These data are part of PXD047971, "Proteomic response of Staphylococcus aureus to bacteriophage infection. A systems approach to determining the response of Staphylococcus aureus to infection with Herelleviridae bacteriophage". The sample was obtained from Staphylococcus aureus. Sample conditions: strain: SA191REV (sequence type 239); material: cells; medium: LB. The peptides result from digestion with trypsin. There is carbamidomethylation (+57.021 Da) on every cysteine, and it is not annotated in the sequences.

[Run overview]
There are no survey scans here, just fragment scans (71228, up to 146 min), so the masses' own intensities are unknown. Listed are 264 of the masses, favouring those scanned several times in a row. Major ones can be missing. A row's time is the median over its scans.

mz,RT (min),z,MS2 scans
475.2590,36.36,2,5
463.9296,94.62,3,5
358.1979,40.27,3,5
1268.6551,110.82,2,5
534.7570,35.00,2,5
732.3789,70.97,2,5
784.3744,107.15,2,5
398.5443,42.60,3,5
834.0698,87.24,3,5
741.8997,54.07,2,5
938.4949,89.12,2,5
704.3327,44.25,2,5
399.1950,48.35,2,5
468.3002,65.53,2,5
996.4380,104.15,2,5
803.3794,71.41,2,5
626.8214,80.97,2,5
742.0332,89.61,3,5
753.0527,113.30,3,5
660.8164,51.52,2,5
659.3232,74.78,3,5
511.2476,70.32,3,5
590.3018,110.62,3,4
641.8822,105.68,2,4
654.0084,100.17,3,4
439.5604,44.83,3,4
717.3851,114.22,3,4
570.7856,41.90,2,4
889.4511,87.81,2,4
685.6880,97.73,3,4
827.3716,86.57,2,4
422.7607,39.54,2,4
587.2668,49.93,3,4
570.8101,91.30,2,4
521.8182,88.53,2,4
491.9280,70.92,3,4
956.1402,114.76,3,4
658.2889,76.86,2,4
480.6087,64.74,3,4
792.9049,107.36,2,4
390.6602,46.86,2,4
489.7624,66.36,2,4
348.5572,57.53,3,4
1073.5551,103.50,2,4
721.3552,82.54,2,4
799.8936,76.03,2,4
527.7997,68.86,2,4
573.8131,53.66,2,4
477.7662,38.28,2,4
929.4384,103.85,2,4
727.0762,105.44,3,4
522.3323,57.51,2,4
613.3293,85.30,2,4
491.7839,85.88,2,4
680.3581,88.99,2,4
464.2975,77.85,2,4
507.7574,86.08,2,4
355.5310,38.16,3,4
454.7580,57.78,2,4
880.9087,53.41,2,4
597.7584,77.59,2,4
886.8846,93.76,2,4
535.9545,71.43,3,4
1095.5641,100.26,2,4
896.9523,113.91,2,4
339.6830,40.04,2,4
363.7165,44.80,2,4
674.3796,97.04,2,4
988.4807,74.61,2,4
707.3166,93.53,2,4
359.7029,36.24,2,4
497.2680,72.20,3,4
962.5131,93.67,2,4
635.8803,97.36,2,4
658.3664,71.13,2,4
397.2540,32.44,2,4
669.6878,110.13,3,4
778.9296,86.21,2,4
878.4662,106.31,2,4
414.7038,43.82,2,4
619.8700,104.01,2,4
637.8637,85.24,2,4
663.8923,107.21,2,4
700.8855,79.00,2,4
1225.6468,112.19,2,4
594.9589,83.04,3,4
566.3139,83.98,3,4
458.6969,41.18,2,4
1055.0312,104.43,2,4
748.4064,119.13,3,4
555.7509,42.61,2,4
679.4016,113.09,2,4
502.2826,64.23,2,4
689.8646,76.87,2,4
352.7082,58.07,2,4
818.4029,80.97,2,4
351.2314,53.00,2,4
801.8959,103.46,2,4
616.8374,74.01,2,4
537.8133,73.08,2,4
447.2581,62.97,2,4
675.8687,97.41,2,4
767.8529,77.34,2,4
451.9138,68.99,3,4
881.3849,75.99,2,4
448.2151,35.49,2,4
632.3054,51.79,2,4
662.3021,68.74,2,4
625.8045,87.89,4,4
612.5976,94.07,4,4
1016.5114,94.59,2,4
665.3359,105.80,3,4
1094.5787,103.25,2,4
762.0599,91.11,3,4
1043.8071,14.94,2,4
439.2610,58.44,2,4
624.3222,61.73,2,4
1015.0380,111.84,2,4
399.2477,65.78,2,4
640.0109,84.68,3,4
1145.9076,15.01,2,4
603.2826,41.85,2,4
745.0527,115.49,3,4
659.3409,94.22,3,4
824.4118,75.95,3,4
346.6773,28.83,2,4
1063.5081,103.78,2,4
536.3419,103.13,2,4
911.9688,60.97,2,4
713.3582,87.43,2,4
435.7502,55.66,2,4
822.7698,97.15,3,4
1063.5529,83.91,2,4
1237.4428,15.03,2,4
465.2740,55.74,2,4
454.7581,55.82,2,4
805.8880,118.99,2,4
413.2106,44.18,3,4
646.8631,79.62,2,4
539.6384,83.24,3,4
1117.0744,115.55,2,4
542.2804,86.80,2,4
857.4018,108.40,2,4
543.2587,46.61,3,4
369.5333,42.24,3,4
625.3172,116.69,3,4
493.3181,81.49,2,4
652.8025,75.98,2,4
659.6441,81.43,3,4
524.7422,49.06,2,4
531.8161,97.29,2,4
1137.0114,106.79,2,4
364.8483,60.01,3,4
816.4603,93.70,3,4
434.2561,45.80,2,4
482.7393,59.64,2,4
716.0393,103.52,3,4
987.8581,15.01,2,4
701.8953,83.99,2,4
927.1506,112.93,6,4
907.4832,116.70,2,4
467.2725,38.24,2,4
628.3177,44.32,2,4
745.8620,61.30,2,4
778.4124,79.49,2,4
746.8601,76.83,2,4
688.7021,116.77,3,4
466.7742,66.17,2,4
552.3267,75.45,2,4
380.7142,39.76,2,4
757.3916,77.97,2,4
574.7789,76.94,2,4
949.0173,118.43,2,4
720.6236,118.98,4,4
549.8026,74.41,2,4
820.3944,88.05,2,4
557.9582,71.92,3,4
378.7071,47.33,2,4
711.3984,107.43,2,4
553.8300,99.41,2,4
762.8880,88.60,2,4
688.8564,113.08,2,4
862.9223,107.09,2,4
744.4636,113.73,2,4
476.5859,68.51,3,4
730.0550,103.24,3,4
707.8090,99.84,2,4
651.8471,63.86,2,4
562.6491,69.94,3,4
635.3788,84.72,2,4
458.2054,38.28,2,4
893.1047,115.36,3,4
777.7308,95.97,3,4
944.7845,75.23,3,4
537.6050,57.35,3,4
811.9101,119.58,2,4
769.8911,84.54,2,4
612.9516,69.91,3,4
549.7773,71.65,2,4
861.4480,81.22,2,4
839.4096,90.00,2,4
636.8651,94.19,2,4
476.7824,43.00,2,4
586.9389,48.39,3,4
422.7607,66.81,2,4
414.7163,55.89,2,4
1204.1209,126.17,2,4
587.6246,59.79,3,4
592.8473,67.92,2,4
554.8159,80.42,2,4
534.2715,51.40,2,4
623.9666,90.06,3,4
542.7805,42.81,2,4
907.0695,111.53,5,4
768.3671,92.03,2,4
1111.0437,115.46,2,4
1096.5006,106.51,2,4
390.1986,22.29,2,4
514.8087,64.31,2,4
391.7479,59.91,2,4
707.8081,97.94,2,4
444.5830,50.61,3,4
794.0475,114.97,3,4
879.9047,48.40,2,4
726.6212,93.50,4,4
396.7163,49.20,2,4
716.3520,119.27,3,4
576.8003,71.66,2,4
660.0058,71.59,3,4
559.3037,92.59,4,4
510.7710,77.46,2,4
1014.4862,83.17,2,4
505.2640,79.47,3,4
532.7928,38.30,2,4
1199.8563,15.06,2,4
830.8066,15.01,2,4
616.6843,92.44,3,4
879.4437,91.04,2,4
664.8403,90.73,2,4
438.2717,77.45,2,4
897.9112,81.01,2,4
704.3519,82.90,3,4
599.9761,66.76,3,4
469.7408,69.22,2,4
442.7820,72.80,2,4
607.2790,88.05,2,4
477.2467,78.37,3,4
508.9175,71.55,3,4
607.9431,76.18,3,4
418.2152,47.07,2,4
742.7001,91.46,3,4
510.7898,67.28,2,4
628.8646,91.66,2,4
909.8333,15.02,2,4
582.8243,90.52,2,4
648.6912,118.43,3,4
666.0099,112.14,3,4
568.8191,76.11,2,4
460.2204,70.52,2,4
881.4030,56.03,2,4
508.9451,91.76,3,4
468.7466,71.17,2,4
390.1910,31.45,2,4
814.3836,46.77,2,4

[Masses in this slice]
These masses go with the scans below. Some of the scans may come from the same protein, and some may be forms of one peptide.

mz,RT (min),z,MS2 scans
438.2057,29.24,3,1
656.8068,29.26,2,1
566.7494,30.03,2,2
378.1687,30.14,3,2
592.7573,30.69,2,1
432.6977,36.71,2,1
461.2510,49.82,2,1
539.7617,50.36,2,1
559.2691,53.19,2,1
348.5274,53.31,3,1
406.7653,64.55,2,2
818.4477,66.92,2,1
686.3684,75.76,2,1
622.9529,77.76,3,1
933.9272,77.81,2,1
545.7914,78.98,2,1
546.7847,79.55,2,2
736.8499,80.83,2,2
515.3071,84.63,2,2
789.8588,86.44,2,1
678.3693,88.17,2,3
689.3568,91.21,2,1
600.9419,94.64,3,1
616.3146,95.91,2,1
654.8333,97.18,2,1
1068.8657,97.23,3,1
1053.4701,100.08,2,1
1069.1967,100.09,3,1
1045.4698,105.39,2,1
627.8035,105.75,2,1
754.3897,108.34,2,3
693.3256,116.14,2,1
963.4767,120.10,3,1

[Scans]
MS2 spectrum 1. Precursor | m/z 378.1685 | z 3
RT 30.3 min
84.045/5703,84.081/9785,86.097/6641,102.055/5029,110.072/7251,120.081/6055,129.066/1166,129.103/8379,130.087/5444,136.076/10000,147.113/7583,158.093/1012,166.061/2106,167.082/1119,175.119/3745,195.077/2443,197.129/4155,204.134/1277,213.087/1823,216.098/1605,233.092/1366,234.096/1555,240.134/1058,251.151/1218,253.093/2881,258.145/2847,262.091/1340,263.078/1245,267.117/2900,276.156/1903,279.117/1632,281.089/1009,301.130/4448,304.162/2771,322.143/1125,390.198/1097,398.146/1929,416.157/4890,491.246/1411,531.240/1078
Annotated peaks: y1 +K = 147.11 | y2 +E = 276.16 | y3 +N = 390.20 | y4 +T = 491.25 | b2 +YH = 301.13 | b3 +D = 416.16 | y1-18 = 129.10 | y1-17 = 130.09 | y2-18 = 258.15 | b3-18 = 398.15 | imm(E-18) = 84.05 | imm(K-17) = 84.08 | imm(E) = 102.06 | imm(H) = 110.07 | imm(Y) = 136.08
Peptide call: YHDPETNEK, probability 0.99
Protein: Glycine--tRNA ligase (glyQS, P67034)

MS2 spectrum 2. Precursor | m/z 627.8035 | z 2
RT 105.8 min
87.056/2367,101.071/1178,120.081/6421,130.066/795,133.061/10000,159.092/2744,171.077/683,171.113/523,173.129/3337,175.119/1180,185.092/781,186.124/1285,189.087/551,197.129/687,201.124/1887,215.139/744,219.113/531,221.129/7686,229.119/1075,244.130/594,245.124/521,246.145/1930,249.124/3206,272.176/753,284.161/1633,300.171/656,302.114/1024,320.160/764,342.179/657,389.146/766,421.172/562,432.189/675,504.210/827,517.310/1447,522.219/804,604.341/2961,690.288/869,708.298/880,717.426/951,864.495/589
Annotated peaks: y1 +N = 133.06 | y2 +L = 246.15 | b2 +TF = 249.12 | b3 +A = 320.16 | b5 +SD = 522.22 | b6 +W = 708.30 | y2-17 = 229.12 | b5-18 = 504.21 | b6-18 = 690.29 | a2 = 221.13 | int. TS-18 = 171.08 | int. SL-28 = 173.13 | int. TS = 189.09 | int. LT-18 = 197.13 | int. SL = 201.12 | int. LT = 215.14 | int. FA = 219.11 | int. WL-28 = 272.18 | int. WL = 300.17 | int. DW = 302.11 | int. SDW = 389.15 | int. FASD = 421.17 | imm(N) = 87.06 | imm(F) = 120.08 | imm(W) = 159.09
Peptide call: TFASDWLTSLN, probability 0.99
Protein: Glycine--tRNA ligase (glyQS, P67034)

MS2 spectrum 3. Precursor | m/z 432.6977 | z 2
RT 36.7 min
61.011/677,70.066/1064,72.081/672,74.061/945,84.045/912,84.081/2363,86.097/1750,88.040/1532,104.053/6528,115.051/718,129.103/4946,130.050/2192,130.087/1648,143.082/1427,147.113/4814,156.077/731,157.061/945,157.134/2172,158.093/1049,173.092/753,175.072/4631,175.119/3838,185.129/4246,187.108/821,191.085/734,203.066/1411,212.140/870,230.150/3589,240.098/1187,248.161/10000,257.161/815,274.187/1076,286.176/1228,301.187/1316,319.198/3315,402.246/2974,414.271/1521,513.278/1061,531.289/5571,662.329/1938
Annotated peaks: y1 +R = 175.12 | y2 +V = 274.19 | y3 +Q = 402.25 | y4 +E = 531.29 | y5 +M = 662.33 | b2 +DS = 203.07 | y1-17 = 158.09 | y2-17 = 257.16 | y4-18 = 513.28 | a1 = 88.04 | a2 = 175.07 | imm(V) = 72.08 | imm(E-18) = 84.05 | imm(M) = 104.05
Peptide call: DSMEQVR, probability 0.90
Protein: Glycine--tRNA ligase (glyQS, P67034)

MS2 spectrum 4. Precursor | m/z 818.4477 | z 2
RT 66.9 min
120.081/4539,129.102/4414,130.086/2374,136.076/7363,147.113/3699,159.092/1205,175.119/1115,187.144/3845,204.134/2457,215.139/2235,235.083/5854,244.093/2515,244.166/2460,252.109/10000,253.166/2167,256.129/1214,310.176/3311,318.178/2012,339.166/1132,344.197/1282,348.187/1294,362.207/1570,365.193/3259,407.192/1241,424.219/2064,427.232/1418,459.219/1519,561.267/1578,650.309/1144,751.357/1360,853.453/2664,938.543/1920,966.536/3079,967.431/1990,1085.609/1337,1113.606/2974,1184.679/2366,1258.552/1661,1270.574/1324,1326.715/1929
Annotated peaks: y1 +K = 147.11 | y2 +Y = 310.18 | y3 +N = 424.22 | b8 = 853.45 | b8^2+ = 427.23 | b9 +I = 966.54 | b10 +F = 1113.61 | b12 +VN = 1326.72 | y1-18 = 129.10 | y1-17 = 130.09 | y3-17 = 407.19 | b2-17 = 253.17 | a9 = 938.54 | a10 = 1085.61 | imm(F) = 120.08 | imm(Y) = 136.08
Peptide call: LRPETAQGIFVNYK, probability 0.90
Protein: Glycine--tRNA ligase (glyQS, P67034)

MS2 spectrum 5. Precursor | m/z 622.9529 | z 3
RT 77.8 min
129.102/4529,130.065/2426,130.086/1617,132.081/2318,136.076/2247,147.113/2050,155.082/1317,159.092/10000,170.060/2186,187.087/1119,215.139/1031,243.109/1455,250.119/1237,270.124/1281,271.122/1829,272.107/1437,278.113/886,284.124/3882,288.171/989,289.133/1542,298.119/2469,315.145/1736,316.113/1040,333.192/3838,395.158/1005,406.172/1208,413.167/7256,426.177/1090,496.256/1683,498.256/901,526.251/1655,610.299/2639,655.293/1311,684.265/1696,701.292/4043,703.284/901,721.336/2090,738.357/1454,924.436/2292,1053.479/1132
Annotated peaks: y1 +K = 147.11 | y2 +W = 333.19 | y3 +Y = 496.26 | y4 +N = 610.30 | y5 +Q = 738.36 | y6 +W = 924.44 | y7 +E = 1053.48 | b2 +CK = 289.13 | b6 = 701.29 | y1-18 = 129.10 | y1-17 = 130.09 | y5-17 = 721.34 | b2-18 = 271.12 | b2-17 = 272.11 | b4-17 = 426.18 | b5-17^2+ = 278.11 | b6-17 = 684.27 | int. PG = 155.08 | int. QN = 243.11 | int. PGE = 284.12 | int. WQ = 315.15 | int. GEE = 316.11 | int. QNY = 406.17 | int. PGEE = 413.17 | int. PGEEI = 526.25 | int. PGEEIE = 655.29 | imm(Y) = 136.08 | imm(W) = 159.09
Peptide call: CKPGEEIEWQNYWK, probability 0.99
Protein: Glycine--tRNA ligase (glyQS, P67034)

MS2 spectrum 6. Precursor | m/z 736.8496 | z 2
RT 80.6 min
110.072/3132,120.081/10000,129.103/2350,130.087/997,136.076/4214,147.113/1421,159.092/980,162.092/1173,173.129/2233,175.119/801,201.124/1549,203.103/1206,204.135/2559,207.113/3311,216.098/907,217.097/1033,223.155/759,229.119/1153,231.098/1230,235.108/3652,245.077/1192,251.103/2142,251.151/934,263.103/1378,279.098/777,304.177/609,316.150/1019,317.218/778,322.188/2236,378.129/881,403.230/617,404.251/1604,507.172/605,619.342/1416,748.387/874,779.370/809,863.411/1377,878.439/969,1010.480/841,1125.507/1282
Annotated peaks: y1 +K = 147.11 | y2 +G = 204.14 | y3 +I = 317.22 | y4 +S = 404.25 | y6 +SQ = 619.34 | y7 +E = 748.39 | y8 +D = 863.41 | y9 +F = 1010.48 | y10 +D = 1125.51 | b2 +FS = 235.11 | y1-18 = 129.10 | y1-17 = 130.09 | b2-18 = 217.10 | a2 = 207.11 | int. SI-28 = 173.13 | int. SI = 201.12 | int. SQ = 216.10 | int. ID = 229.12 | int. DE = 245.08 | int. DF = 263.10 | int. SID = 316.15 | int. DFD = 378.13 | int. DFDE = 507.17 | imm(F) = 120.08
Peptide call: FSIDFDESQSIGK, probability 0.99
Protein: Glycine--tRNA ligase (glyQS, P67034)

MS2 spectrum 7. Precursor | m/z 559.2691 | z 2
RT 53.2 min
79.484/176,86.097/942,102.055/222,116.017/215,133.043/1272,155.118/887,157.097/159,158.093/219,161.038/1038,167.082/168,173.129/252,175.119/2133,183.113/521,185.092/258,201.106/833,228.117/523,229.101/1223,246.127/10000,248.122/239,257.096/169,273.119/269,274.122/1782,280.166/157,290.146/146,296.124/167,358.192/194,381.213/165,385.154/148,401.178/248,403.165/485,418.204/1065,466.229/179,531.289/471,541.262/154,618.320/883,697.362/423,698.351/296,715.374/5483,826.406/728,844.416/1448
Annotated peaks: y1 +R = 175.12 | y2 +D = 290.15 | y4 +GA = 418.20 | y5 +L = 531.29 | y6 +S = 618.32 | y7 +P = 715.37 | y7^2+ = 358.19 | y8 +E = 844.42 | b2 +CI = 274.12 | b3 +E = 403.17 | y1-17 = 158.09 | y2-17 = 273.12 | y4-17 = 401.18 | y7-18 = 697.36 | y7-17 = 698.35 | y8-18 = 826.41 | b3-18 = 385.15 | a1 = 133.04 | a2 = 246.13 | int. PS-28 = 157.10 | int. PS-18 = 167.08 | int. PS = 185.09 | int. PSLGAD = 541.26 | imm(L/I) = 86.10 | imm(E) = 102.06
Peptide call: CIEPSLGADR, probability 0.99
Protein: Glycine--tRNA ligase (glyQS, P67034)

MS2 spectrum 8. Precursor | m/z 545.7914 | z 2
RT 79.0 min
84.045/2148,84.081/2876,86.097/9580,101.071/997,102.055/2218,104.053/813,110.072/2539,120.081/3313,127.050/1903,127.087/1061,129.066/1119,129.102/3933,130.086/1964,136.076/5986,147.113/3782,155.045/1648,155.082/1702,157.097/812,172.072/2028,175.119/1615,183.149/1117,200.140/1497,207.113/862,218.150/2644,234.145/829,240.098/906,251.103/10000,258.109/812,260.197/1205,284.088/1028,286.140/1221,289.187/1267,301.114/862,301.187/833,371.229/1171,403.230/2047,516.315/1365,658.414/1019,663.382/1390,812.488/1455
Annotated peaks: y1 +K = 147.11 | y2 +L = 260.20 | y6 = 658.41 | y8 +GP = 812.49 | y1-18 = 129.10 | y1-17 = 130.09 | y3-18 = 371.23 | a2 = 251.10 | int. GP-28 = 127.09 | int. GP = 155.08 | int. GV = 157.10 | int. GVE = 286.14 | imm(E-18) = 84.05 | imm(K-17) = 84.08 | imm(L/I) = 86.10 | imm(E) = 102.06 | imm(Y) = 136.08
Peptide call: DYGPLGVELK, probability 0.80; else none of these, probability 0.20
Protein: Glycine--tRNA ligase (glyQS, P67034), if the peptide is right

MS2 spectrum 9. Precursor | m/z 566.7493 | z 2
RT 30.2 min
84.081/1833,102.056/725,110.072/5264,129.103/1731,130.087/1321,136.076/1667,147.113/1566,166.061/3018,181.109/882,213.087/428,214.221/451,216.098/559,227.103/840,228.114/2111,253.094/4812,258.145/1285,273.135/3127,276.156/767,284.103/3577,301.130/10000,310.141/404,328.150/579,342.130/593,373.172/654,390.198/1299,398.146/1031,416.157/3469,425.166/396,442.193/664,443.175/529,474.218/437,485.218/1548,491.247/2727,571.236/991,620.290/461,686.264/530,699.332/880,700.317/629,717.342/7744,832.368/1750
Same neutral mass as scan 1, in a different charge state and at about the same time. The peaks in common include scan 1's b2, b3, y1, y2, y3 and y4.
Annotated peaks: y1 +K = 147.11 | y2 +E = 276.16 | y3 +N = 390.20 | y4 +T = 491.25 | y5 +E = 620.29 | y6 +P = 717.34 | y7 +D = 832.37 | y8^2+ +H = 485.22 | b2 +YH = 301.13 | b3 +D = 416.16 | y1-18 = 129.10 | y1-17 = 130.09 | y2-18 = 258.15 | y3-17 = 373.17 | y4-17 = 474.22 | y6-18 = 699.33 | y6-17 = 700.32 | b3-18 = 398.15 | a2 = 273.14 | int. DP = 213.09 | int. TN = 216.10 | int. PE = 227.10 | int. HD = 253.09 | int. PET-18 = 310.14 | int. PET = 328.15 | int. DPE = 342.13 | int. PETN = 442.19 | int. DPET = 443.18 | int. PETNE = 571.24 | imm(K-17) = 84.08 | imm(E) = 102.06 | imm(H) = 110.07 | imm(Y) = 136.08
Peptide call: YHDPETNEK, probability 0.99
Protein: Glycine--tRNA ligase (glyQS, P67034)

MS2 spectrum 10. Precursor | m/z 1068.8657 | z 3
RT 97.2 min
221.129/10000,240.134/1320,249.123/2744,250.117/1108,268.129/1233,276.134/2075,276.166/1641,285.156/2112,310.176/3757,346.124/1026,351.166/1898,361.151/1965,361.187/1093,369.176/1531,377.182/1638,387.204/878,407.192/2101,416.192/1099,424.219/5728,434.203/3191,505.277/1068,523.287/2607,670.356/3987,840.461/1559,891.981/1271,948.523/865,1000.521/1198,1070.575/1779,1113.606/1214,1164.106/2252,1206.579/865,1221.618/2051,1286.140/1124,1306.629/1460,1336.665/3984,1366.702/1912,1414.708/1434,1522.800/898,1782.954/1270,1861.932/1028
Annotated peaks: y2 +YK = 310.18 | y3 +N = 424.22 | y4 +V = 523.29 | y5 +F = 670.36 | y7 +GI = 840.46 | y12 = 1366.70 | y13 +R = 1522.80 | y15 +FL = 1782.95 | y15^2+ = 891.98 | y16^2+ +I = 948.52 | y20^2+ = 1164.11 | y21^2+ +D = 1221.62 | y22^2+ +E = 1286.14 | y23^2+ +T = 1336.67 | y25^2+ +GV = 1414.71 | b2 +TF = 249.12 | b3 +Q = 377.18 | b4 +G = 434.20 | y3-17 = 407.19 | y4-18 = 505.28 | b4-18 = 416.19 | a2 = 221.13 | int. FQ = 276.13 | int. QGV = 285.16 | int. TED = 346.12 | int. FVN = 361.19
Peptide call: TFQGVTEDSTNEIFLRPETAQGIFVNYK, probability 0.99
Protein: Glycine--tRNA ligase (glyQS, P67034)

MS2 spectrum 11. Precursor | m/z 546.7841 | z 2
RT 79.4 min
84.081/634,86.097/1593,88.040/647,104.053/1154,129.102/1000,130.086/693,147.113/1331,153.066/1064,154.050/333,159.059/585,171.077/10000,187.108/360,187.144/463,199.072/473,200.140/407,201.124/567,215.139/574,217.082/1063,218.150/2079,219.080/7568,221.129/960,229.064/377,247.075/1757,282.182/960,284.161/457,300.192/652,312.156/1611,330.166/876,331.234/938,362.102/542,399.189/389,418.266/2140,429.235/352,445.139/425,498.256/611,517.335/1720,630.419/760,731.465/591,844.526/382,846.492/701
Annotated peaks: y1 +K = 147.11 | y2 +A = 218.15 | y3 +L = 331.23 | y4 +S = 418.27 | y5 +V = 517.34 | y6 +I = 630.42 | y7 +T = 731.47 | y8 +D = 846.49 | b2 +DM = 247.08 | b3 +D = 362.10 | y1-18 = 129.10 | y1-17 = 130.09 | y2-18 = 200.14 | y2-17 = 201.12 | b2-18 = 229.06 | b4-18 = 445.14 | a1 = 88.04 | a2 = 219.08 | int. VS = 187.11 | int. TI-28 = 187.14 | int. DT-18 = 199.07 | int. TI = 215.14 | int. DT = 217.08 | int. IVS-18 = 282.18 | int. IVS = 300.19 | int. DTI-18 = 312.16 | int. DTI = 330.17 | int. DTIV = 429.24 | imm(K-17) = 84.08 | imm(L/I) = 86.10 | imm(M) = 104.05
Peptide call: DMDTIVSLAK, probability 0.99
Protein: Glycine--tRNA ligase (glyQS, P67034)

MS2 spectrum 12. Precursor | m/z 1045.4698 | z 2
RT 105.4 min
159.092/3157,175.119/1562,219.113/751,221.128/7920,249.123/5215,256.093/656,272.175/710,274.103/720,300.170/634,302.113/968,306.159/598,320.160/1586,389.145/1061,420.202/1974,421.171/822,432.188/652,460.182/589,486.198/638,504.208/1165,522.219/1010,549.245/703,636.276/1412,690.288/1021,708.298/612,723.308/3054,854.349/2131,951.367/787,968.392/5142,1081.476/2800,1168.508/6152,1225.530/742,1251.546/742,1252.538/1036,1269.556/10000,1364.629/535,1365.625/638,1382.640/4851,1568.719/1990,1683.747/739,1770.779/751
Relative to scan 2, this peptide measures about 835.33 Da heavier. The peaks in common include scan 2's b2, b3, b5 and b6. Shifted by that mass: that scan's y1 to 968.39 (y8 here), y2 to 1081.48 (y9 here).
Annotated peaks: y1 +R = 175.12 | y2 +M = 306.16 | y3 +N = 420.20 | y4 +E = 549.25 | y5 +S = 636.28 | y6 +S = 723.31 | y7 +M = 854.35 | y8 +N = 968.39 | y9 +L = 1081.48 | y10 +S = 1168.51 | y11 +T = 1269.56 | y12 +L = 1382.64 | y13 +W = 1568.72 | y14 +D = 1683.75 | y15 +S = 1770.78 | b2 +TF = 249.12 | b3 +A = 320.16 | b5 +SD = 522.22 | b6 +W = 708.30 | y8-17 = 951.37 | y11-18 = 1251.55 | y11-17 = 1252.54 | y12-18 = 1364.63 | y12-17 = 1365.63 | b5-18 = 504.21 | b6-18 = 690.29 | a2 = 221.13 | int. FA = 219.11 | int. ASD-18 = 256.09 | int. WL-28 = 272.18 | int. ASD = 274.10 | int. WL = 300.17 | int. DW = 302.11 | int. SDW = 389.15 | int. FASD = 421.17 | int. ASDW = 460.18 | imm(W) = 159.09
Peptide call: TFASDWLTSLNMSSENMR, probability 0.99
Protein: Glycine--tRNA ligase (glyQS, P67034)

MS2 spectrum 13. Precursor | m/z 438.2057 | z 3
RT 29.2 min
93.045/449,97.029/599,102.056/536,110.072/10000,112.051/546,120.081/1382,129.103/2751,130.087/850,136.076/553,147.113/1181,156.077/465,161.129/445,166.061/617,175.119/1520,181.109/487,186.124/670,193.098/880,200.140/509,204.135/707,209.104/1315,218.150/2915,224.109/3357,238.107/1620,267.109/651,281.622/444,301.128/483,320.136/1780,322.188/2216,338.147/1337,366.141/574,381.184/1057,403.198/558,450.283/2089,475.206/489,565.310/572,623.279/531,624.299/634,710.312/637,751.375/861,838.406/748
Annotated peaks: -
Peptide call: unassigned

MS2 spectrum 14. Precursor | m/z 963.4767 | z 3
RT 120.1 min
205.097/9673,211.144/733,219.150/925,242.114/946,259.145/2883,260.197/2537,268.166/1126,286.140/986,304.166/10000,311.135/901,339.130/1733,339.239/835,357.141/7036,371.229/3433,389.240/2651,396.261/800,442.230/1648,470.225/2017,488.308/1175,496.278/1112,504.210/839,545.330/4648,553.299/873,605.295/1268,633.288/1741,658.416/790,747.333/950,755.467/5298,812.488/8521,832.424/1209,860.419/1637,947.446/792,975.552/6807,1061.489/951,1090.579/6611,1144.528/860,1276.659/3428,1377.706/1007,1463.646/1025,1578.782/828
Annotated peaks: y2 +LK = 260.20 | y3 +E = 389.24 | y4 +V = 488.31 | y5 +G = 545.33 | y6 +L = 658.42 | y7 +P = 755.47 | y8 +G = 812.49 | y9 +Y = 975.55 | y10 +D = 1090.58 | y11 +W = 1276.66 | y12 +T = 1377.71 | y14 +SN = 1578.78 | b2 +GF = 205.10 | b3 +V = 304.17 | y3-18 = 371.23 | int. PL = 211.14 | int. PGS = 242.11 | int. GPL = 268.17 | int. GVE = 286.14 | int. PGSD = 357.14 | int. PGSDI = 470.23 | int. PLGVE = 496.28 | int. PGSDIY = 633.29
Peptide call: GFVFPGSDIYGGLSNTWDYGPLGVELK, probability 0.99
Protein: Glycine--tRNA ligase (glyQS, P67034)

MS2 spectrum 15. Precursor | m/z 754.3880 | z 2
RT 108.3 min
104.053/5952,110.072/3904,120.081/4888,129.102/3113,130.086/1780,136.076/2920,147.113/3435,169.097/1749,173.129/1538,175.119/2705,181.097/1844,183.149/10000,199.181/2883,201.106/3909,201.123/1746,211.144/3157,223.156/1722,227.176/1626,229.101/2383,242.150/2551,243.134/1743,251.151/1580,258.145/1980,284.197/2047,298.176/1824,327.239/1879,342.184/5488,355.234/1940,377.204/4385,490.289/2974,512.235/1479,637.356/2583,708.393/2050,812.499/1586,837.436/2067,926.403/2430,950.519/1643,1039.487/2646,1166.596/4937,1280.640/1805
Annotated peaks: y1 +K = 147.11 | y3 +TE = 377.20 | y4 +L = 490.29 | y5 +F = 637.36 | y6 +A = 708.39 | y7 +E = 837.44 | y8 +L = 950.52 | y10 +SE = 1166.60 | b2 +MP = 229.10 | b3 +I = 342.18 | y1-18 = 129.10 | y1-17 = 130.09 | y2-18 = 258.15 | a2 = 201.11 | int. IS-28 = 173.13 | int. PI-28 = 183.15 | int. IS = 201.12 | int. PI = 211.14 | int. EL = 243.13 | int. PIS = 298.18 | imm(M) = 104.05 | imm(F) = 120.08
Peptide call: MPISELEAFLTEK, probability 0.99
Protein: Glycine--tRNA ligase (glyQS, P67034)

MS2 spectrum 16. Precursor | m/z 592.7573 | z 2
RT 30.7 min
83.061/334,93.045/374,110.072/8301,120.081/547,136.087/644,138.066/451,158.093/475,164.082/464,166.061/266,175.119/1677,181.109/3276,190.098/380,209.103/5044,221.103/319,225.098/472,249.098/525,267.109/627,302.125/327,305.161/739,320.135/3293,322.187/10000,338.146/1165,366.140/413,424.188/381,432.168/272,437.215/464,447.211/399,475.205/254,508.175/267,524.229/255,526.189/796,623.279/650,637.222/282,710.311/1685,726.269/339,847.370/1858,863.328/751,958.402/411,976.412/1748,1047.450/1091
Annotated peaks: y1 +R = 175.12 | y2 +F = 322.19 | y3 +D = 437.22 | y5 +GE = 623.28 | y6 +S = 710.31 | y7 +H = 847.37 | y7^2+ = 424.19 | y8 +E = 976.41 | y9 +A = 1047.45 | y9^2+ = 524.23 | b2 +HA = 209.10 | b3 +E = 338.15 | b4 +H = 475.21 | b8 = 863.33 | b8^2+ = 432.17 | y1-17 = 158.09 | y2-17 = 305.16 | y8-18 = 958.40 | b3-18 = 320.14 | a2 = 181.11 | a4 = 447.21 | int. HS = 225.10 | int. EH-18 = 249.10 | int. EH = 267.11 | imm(H) = 110.07 | imm(F) = 120.08
Peptide call: HAEHSGEDFR, probability 0.99
Protein: Glycine--tRNA ligase (glyQS, P67034)

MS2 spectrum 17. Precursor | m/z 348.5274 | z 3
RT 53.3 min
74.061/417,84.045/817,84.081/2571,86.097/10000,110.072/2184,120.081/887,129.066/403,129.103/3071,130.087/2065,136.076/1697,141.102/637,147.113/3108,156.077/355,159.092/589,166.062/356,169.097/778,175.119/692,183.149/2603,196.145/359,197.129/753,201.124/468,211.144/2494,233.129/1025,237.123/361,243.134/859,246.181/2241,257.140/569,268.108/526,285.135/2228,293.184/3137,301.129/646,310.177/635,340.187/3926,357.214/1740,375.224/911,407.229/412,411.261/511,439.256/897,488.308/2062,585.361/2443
Annotated peaks: y1 +K = 147.11 | y1^2+ = 74.06 | y2 +Y = 310.18 | y3 +P = 407.23 | b2 +FH = 285.14 | y1-18 = 129.10 | y1-17 = 130.09 | a2 = 257.14 | imm(K-17) = 84.08 | imm(L/I) = 86.10 | imm(H) = 110.07 | imm(F) = 120.08 | imm(Y) = 136.08
Peptide call: FHPALAPYK, probability 0.95
Protein: Glycine--tRNA ligase (glyQS, P67034)

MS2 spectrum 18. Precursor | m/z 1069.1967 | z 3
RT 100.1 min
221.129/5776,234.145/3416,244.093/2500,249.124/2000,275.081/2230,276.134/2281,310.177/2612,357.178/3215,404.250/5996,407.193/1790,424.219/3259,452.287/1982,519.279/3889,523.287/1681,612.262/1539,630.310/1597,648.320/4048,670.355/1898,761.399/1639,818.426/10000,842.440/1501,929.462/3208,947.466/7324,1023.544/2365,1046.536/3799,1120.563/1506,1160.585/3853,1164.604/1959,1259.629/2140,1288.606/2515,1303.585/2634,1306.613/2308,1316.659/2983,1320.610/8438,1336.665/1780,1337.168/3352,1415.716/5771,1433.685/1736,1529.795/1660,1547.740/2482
Annotated peaks: y2 +YK = 310.18 | y3 +N = 424.22 | y4 +V = 523.29 | y5 +F = 670.36 | y20^2+ = 1164.60 | y23^2+ +TED = 1337.17 | b2 +TF = 249.12 | y3-17 = 407.19 | a2 = 221.13
Peptide call: TFQGVTEDSTN(deam)EIFLRPETAQGIFVNYK, probability 0.45; else TFQGVTEDSTNEIFLRPETAQ(deam)GIFVNYK, probability 0.20; else TFQGVTEDSTNEIFLRPETAQGIFVNYK isolated at M+1, probability 0.15; else none of these, probability 0.20
Protein: Glycine--tRNA ligase (glyQS, P67034), if the peptide is right

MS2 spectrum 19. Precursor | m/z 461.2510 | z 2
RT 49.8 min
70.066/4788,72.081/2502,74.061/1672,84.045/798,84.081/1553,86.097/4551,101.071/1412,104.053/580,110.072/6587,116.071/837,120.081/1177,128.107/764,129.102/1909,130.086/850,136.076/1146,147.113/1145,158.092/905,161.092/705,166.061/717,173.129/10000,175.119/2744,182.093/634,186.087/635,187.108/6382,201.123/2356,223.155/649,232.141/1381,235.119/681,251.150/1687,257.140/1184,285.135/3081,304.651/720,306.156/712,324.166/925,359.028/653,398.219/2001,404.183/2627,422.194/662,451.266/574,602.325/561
Annotated peaks: y2 +PA = 187.11 | y3 +H = 324.17 | y5^2+ +HF = 304.65 | b2 +TV = 201.12 | b4 +LH = 451.27 | y3-18 = 306.16 | a1 = 74.06 | a2 = 173.13 | int. LH-28 = 223.16 | int. HP = 235.12 | int. LH = 251.15 | int. HF-28 = 257.14 | int. HF = 285.14 | int. LHF = 398.22 | int. HFH = 422.19 | imm(P) = 70.07 | imm(V) = 72.08 | imm(L/I) = 86.10 | imm(H) = 110.07 | imm(F) = 120.08
Peptide call: TVLHFHPA, probability 0.95
Protein: Glycine--tRNA ligase (glyQS, P67034)

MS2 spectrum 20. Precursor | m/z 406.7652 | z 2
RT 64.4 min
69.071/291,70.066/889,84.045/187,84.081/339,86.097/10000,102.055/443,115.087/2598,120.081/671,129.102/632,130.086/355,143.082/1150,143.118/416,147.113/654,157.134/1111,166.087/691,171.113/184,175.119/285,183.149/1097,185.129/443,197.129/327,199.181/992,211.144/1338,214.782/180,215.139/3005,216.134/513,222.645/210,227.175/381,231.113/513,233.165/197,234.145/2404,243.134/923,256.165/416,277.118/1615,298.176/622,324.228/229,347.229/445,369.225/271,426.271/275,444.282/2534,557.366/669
Annotated peaks: y1 +K = 147.11 | y2 +S = 234.15 | y3 +L = 347.23 | y4 +P = 444.28 | y4^2+ = 222.65 | y5 +L = 557.37 | b2 +AA = 143.08 | b3 +I = 256.17 | y1-18 = 129.10 | y1-17 = 130.09 | y2-18 = 216.13 | y4-18 = 426.27 | a2 = 115.09 | int. AI-28 = 157.13 | int. LP-28 = 183.15 | int. AI = 185.13 | int. IL-28 = 199.18 | int. LP = 211.14 | int. IL = 227.18 | int. PLS = 298.18 | int. ILP = 324.23 | imm(P) = 70.07 | imm(K-17) = 84.08 | imm(L/I) = 86.10
Peptide call: AAILPLSK, probability 0.99
Protein: Glycine--tRNA ligase (glyQS, P67034)

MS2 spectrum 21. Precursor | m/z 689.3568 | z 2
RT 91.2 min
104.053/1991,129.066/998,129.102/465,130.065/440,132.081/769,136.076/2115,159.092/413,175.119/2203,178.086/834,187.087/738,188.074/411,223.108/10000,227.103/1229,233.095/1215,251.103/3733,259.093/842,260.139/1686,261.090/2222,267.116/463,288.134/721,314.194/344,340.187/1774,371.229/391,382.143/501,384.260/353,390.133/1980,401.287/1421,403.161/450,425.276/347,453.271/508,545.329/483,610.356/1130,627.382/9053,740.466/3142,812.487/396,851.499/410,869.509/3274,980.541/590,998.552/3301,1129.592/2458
Annotated peaks: y5 = 545.33 | y8 +GPL = 812.49 | b2 +TW = 288.13 | b3 +D = 403.16 | y1-18 = 129.10 | y3-18 = 371.23 | a2 = 260.14 | imm(Y) = 136.08 | imm(W) = 159.09
Peptide call: TWDYGPLGVELK, probability 0.75; else none of these, probability 0.25
Protein: Glycine--tRNA ligase (glyQS, P67034), if the peptide is right

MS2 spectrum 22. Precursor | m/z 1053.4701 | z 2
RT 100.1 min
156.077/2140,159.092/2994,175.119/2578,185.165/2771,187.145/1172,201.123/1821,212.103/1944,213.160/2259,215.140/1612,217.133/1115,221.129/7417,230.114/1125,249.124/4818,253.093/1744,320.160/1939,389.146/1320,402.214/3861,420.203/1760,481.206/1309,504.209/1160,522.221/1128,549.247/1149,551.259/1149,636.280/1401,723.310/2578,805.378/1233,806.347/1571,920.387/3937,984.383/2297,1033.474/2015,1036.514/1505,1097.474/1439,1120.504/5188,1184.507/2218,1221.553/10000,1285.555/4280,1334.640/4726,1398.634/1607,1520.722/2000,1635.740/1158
Against scan 12, the neutral mass is about 16.00 Da heavier. The peaks in common include scan 12's b2, b3, b5, y1, y3, y4, y5 and y6. Shifted by that mass: that scan's y8 to 984.38, y9 to 1097.47, y10 to 1184.51, y11 to 1285.56, y12 to 1398.63.
Annotated peaks: y1 +R = 175.12 | y3 +NM = 420.20 | y4 +E = 549.25 | y5 +S = 636.28 | y6 +S = 723.31 | y8 +NM(ox) = 984.38 | y9 +L = 1097.47 | y10 +S = 1184.51 | y11 +T = 1285.56 | y12 +L = 1398.63 | b2 +TF = 249.12 | b3 +A = 320.16 | b5 +SD = 522.22 | y7-64 = 806.35 | y8-64 = 920.39 | y9-64 = 1033.47 | y10-64 = 1120.50 | y11-64 = 1221.55 | y12-64 = 1334.64 | y13-64 = 1520.72 | y14-64 = 1635.74 | b5-18 = 504.21 | a2 = 221.13 | int. LT-28 = 187.15 | int. SL = 201.12 | int. LT = 215.14 | int. SDW = 389.15 | imm(W) = 159.09
Peptide call: TFASDWLTSLNM(ox)SSENMR, probability 0.99
Protein: Glycine--tRNA ligase (glyQS, P67034)

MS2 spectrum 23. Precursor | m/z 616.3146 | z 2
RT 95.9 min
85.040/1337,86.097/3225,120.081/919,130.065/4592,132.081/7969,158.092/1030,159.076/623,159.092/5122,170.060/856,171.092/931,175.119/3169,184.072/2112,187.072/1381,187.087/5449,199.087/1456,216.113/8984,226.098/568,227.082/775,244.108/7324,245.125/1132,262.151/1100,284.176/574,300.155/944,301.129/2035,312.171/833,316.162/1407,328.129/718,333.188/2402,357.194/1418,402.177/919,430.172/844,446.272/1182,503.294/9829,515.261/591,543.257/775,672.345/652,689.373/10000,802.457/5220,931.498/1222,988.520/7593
Annotated peaks: y1 +R = 175.12 | y2 +S = 262.15 | y3 +A = 333.19 | y4 +I = 446.27 | y5 +G = 503.29 | y6 +W = 689.37 | y7 +L = 802.46 | y8 +E = 931.50 | y9 +G = 988.52 | b2 +GW = 244.11 | b3 +G = 301.13 | b4 +E = 430.17 | b5 +L = 543.26 | y1-17 = 158.09 | y2-17 = 245.13 | y3-17 = 316.16 | y6-17 = 672.35 | b2-18 = 226.10 | a2 = 216.11 | a4 = 402.18 | a5 = 515.26 | int. AS = 159.08 | int. GE = 187.07 | int. GEL = 300.16 | int. LWG = 357.19 | imm(L/I) = 86.10 | imm(W) = 159.09
Peptide call: GWGELWGIASR, probability 0.99
Protein: Glycine--tRNA ligase (glyQS, P67034)

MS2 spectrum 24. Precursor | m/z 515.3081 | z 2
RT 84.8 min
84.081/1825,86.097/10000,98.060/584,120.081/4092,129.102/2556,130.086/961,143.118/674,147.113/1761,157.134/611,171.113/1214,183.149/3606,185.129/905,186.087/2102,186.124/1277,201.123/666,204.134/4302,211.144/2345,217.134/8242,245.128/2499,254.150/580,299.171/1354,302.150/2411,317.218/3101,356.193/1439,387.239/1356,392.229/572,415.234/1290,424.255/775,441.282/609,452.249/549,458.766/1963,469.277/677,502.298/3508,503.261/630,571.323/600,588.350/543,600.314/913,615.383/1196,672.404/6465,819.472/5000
Annotated peaks: y1 +K = 147.11 | y2 +G = 204.13 | y3 +I = 317.22 | y5 +GQ = 502.30 | y6 +I = 615.38 | y7 +G = 672.40 | y8 +F = 819.47 | y9^2+ +P = 458.77 | b2 +LP = 211.14 | b4 +FG = 415.23 | y1-18 = 129.10 | y1-17 = 130.09 | y2-18 = 186.12 | a2 = 183.15 | a4 = 387.24 | int. GI-28 = 143.12 | int. GI = 171.11 | int. GQ = 186.09 | int. PF-28 = 217.13 | int. PF = 245.13 | int. IGQ = 299.17 | int. PFG = 302.15 | int. GIGQ = 356.19 | int. PFGIGQ = 600.31 | imm(K-17) = 84.08 | imm(L/I) = 86.10 | imm(F) = 120.08
Peptide call: LPFGIGQIGK, probability 0.99
Protein: Glycine--tRNA ligase (glyQS, P67034)

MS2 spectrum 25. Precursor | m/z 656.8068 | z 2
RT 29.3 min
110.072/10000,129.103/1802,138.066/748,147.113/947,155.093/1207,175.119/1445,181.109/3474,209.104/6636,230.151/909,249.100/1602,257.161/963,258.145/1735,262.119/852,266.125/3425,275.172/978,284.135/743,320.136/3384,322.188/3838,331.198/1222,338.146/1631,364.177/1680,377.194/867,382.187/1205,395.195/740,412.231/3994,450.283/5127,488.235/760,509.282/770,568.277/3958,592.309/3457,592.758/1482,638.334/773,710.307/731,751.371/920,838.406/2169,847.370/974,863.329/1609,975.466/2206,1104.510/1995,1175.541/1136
Annotated peaks: -
Peptide call: no reliable match

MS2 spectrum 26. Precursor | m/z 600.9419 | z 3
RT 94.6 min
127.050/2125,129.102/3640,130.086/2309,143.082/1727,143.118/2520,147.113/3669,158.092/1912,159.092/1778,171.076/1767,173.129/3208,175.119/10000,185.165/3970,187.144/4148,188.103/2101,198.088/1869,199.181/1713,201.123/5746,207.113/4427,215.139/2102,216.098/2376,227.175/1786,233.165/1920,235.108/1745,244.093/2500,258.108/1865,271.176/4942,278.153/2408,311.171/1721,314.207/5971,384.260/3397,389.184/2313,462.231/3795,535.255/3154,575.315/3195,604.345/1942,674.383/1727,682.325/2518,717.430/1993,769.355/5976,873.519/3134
Annotated peaks: y1 +K = 147.11 | y2 +M = 278.15 | y4 +EQ = 535.26 | y5 +F = 682.33 | y6 +S = 769.36 | y1-18 = 129.10 | y1-17 = 130.09 | y3-17 = 389.18
Peptide call: GDENFIADGLSFEQMK, probability 0.90
Protein: Glycine--tRNA ligase (glyQS, P67034)

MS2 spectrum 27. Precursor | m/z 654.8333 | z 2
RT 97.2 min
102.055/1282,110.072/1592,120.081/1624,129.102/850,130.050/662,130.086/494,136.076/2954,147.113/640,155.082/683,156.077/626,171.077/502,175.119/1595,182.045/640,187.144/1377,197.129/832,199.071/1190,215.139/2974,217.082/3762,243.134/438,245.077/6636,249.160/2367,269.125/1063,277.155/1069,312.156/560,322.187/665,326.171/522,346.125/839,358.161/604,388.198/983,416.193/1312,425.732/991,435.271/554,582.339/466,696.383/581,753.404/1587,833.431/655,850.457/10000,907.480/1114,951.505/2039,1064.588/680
Annotated peaks: y1 +R = 175.12 | y2 +F = 322.19 | y3 +I = 435.27 | y4 +F = 582.34 | y5 +N = 696.38 | y6 +G = 753.40 | y7 +P = 850.46 | y7^2+ = 425.73 | y8 +T = 951.51 | y9 +I = 1064.59 | b2 +N(deam)E = 245.08 | b3 +I = 358.16 | y7-17 = 833.43 | a2 = 217.08 | int. PG = 155.08 | int. IT-28 = 187.14 | int. IT-18 = 197.13 | int. IT = 215.14 | int. EI = 243.13 | int. PGN = 269.13 | int. PGNF = 416.19 | imm(E) = 102.06 | imm(F) = 120.08
Peptide call: N(deam)EITPGNFIFR, probability 0.98
Protein: Glycine--tRNA ligase (glyQS, P67034)

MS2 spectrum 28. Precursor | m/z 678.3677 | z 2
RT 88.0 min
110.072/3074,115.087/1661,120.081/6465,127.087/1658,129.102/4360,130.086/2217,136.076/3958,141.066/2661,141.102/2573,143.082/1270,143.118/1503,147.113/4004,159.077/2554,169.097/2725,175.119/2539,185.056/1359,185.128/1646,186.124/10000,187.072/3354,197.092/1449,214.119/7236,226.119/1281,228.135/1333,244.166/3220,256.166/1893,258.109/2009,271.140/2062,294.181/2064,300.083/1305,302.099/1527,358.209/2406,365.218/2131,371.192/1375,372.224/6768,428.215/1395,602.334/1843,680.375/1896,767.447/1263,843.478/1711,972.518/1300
Annotated peaks: y1 +K = 147.11 | y2 +P = 244.17 | y3 +N = 358.21 | y5 +LM = 602.33 | y9 = 972.52 | b2 +NV = 214.12 | b3 +G = 271.14 | y1-18 = 129.10 | y1-17 = 130.09 | b2-17 = 197.09 | a2 = 186.12 | int. AAI = 256.17 | int. DAA = 258.11 | int. IDAA = 371.19
Peptide call: NVGIDAAILMNPK, probability 0.99
Protein: Glycine--tRNA ligase (glyQS, P67034)

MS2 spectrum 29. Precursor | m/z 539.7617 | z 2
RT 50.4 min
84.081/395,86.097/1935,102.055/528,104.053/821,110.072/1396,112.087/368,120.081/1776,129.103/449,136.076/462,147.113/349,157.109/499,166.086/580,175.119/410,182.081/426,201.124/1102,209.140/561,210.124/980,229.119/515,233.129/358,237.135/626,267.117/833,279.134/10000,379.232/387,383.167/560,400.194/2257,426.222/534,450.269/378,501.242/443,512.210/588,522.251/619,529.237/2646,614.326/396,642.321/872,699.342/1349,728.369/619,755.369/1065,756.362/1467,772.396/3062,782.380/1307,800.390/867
Annotated peaks: y1 +Y = 182.08 | y2 +P = 279.13 | b3 +RQD = 400.19 | b4 +E = 529.24 | b5 +I = 642.32 | b6 +G = 699.34 | b7 +T = 800.39 | b3-17 = 383.17 | b4-17 = 512.21 | b7-18 = 782.38 | a4 = 501.24 | a5 = 614.33 | a7 = 772.40 | imm(L/I) = 86.10 | imm(E) = 102.06 | imm(R-17) = 112.09 | imm(Y) = 136.08
Peptide call: RQDEIGTPY, probability 0.99
Protein: Glycine--tRNA ligase (glyQS, P67034)

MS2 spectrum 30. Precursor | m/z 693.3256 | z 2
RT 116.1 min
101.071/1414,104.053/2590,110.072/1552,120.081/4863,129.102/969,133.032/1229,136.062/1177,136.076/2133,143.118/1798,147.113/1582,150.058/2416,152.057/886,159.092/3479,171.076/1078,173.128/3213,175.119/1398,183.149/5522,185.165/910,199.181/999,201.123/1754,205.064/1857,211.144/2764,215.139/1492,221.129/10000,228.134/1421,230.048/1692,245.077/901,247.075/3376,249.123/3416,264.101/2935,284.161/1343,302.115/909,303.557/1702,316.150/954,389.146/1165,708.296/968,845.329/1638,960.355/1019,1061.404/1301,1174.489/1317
Against scan 2, this peptide measures about 131.04 Da heavier. Shared peaks include that scan's b2 and b6. Moved by the same mass: that scan's y1 to 264.10 (y2 here).
Annotated peaks: y1 +M = 150.06 | y2 +N = 264.10 | b2 +TF = 249.12 | b6 = 708.30 | y2-17 = 247.08 | a2 = 221.13 | int. SL-28 = 173.13 | int. SL = 201.12 | int. LT = 215.14 | int. LN = 228.13 | int. DW = 302.12 | int. SDW = 389.15 | imm(M) = 104.05 | imm(F) = 120.08 | imm(W) = 159.09
Peptide call: TFASDWLTSLNM, probability 0.75; else none of these, probability 0.25
Protein: Glycine--tRNA ligase (glyQS, P67034), if the peptide is right

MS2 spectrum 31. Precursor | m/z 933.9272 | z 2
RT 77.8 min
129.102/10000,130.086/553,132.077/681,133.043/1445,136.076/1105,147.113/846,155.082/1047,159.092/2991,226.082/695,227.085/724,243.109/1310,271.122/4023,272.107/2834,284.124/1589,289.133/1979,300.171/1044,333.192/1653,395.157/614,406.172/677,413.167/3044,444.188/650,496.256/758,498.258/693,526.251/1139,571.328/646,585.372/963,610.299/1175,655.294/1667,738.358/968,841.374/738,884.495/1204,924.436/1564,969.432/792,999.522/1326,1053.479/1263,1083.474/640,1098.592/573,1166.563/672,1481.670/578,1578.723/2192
Same neutral mass as scan 5, in a different charge state and at about the same time. The peaks in common include that scan's b2, y1, y2, y3, y4, y5, y6 and y7.
Annotated peaks: y1 +K = 147.11 | y2 +W = 333.19 | y3 +Y = 496.26 | y4 +N = 610.30 | y5 +Q = 738.36 | y6 +W = 924.44 | y7 +E = 1053.48 | y8 +I = 1166.56 | y11 +GEE = 1481.67 | y12 +P = 1578.72 | b2 +CK = 289.13 | y1-18 = 129.10 | y1-17 = 130.09 | b2-18 = 271.12 | b2-17 = 272.11 | a1 = 133.04 | int. PG = 155.08 | int. QN = 243.11 | int. PGE = 284.12 | int. QNY = 406.17 | int. PGEE = 413.17 | int. EWQ = 444.19 | int. PGEEI = 526.25 | int. PGEEIE = 655.29 | imm(Y) = 136.08 | imm(W) = 159.09
Peptide call: CKPGEEIEWQNYWK, probability 0.99
Protein: Glycine--tRNA ligase (glyQS, P67034)

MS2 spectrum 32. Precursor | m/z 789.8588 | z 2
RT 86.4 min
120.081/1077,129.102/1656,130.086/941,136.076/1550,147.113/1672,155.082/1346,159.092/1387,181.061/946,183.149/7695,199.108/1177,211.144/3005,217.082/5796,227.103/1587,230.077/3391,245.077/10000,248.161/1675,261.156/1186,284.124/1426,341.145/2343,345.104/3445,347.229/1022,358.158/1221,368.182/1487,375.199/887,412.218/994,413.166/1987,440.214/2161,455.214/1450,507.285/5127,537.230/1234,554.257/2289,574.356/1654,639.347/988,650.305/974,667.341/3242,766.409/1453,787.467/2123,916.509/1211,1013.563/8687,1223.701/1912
Annotated peaks: y1 +K = 147.11 | b2 +PG = 155.08 | b3 +E = 284.12 | b4 +E = 413.17 | y1-18 = 129.10 | y1-17 = 130.09 | imm(Y) = 136.08 | imm(W) = 159.09
Peptide call: PGEEIEWQNYWK, probability 0.60; else none of these, probability 0.40
Protein: Glycine--tRNA ligase (glyQS, P67034), if the peptide is right

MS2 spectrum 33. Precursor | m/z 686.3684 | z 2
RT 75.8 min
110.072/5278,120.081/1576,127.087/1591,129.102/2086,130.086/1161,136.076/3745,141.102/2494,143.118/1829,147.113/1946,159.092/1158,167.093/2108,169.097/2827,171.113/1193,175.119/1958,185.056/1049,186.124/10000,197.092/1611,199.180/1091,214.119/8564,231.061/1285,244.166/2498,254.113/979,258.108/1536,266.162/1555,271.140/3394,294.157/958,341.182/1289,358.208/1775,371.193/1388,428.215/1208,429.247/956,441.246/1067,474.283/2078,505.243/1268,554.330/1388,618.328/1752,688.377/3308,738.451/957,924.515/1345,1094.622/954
Relative to scan 28, this peptide measures about 16.00 Da heavier. Recurring here: that scan's b2, b3, y1, y2 and y3. Moved by the same mass: that scan's y5 to 618.33.
Annotated peaks: y1 +K = 147.11 | y2 +P = 244.17 | y3 +N = 358.21 | y4 +M(ox) = 505.24 | y5 +L = 618.33 | b2 +NV = 214.12 | b3 +G = 271.14 | y1-18 = 129.10 | y1-17 = 130.09 | y3-17 = 341.18 | y4-64 = 441.25 | y5-64 = 554.33 | y7-64 = 738.45 | y9-64 = 924.52 | y11-64 = 1094.62 | b2-17 = 197.09 | b3-17 = 254.11 | a2 = 186.12 | int. GI-28 = 143.12 | int. GI = 171.11 | int. DAA = 258.11 | int. IDAA = 371.19
Peptide call: NVGIDAAILM(ox)NPK, probability 0.99
Protein: Glycine--tRNA ligase (glyQS, P67034)

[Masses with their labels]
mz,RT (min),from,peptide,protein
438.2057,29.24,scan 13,unknown,-
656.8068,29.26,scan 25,unknown,-
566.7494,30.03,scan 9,YHDPETNEK,glyQS
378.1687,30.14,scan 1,YHDPETNEK,glyQS
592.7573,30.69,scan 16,HAEHSGEDFR,glyQS
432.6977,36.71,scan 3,DSMEQVR,glyQS
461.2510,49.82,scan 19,TVLHFHPA,glyQS
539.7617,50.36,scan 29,RQDEIGTPY,glyQS
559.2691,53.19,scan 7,CIEPSLGADR,glyQS
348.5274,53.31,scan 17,FHPALAPYK,glyQS
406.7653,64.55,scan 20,AAILPLSK,glyQS
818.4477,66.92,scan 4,LRPETAQGIFVNYK,glyQS
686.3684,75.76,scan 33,NVGIDAAILM(ox)NPK,glyQS
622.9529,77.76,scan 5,CKPGEEIEWQNYWK,glyQS
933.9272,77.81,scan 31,CKPGEEIEWQNYWK,glyQS
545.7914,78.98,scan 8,DYGPLGVELK (uncertain),"glyQS, if the peptide is right"
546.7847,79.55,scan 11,DMDTIVSLAK,glyQS
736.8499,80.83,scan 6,FSIDFDESQSIGK,glyQS
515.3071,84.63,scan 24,LPFGIGQIGK,glyQS
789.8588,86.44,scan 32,PGEEIEWQNYWK (uncertain),"glyQS, if the peptide is right"
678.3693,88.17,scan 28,NVGIDAAILMNPK,glyQS
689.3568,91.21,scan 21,TWDYGPLGVELK (uncertain),"glyQS, if the peptide is right"
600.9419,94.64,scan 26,GDENFIADGLSFEQMK,glyQS
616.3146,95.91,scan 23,GWGELWGIASR,glyQS
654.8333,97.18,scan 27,N(deam)EITPGNFIFR,glyQS
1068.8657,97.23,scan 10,TFQGVTEDSTNEIFLRPETAQGIFVNYK,glyQS
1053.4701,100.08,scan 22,TFASDWLTSLNM(ox)SSENMR,glyQS
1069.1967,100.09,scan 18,TFQGVTEDSTN(deam)EIFLRPETAQGIFVNYK (only a guess),"glyQS, if the peptide is right"
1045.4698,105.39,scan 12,TFASDWLTSLNMSSENMR,glyQS
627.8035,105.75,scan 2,TFASDWLTSLN,glyQS
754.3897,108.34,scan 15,MPISELEAFLTEK,glyQS
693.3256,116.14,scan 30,TFASDWLTSLNM (uncertain),"glyQS, if the peptide is right"
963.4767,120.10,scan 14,GFVFPGSDIYGGLSNTWDYGPLGVELK,glyQS

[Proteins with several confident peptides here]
- Scans 1, 2, 3, 4, 5, 6, 7, 9, 10, 11, 12, 14, 15, 16, 17, 19, 20, 22, 23, 24, 26, 27, 28, 29, 31 and 33: 22 peptides of Glycine--tRNA ligase (glyQS, P67034). These scans cover residues 4-13, 16-42, 60-72, 112-127, 157-184, 194-203, 207-217, 230-261, 287-297, 305-323, 328-337, 360-380, 397-409, 413-421 and 441-460 of its 463 residues. Scans 8, 18, 21, 30 and 32 may belong here too.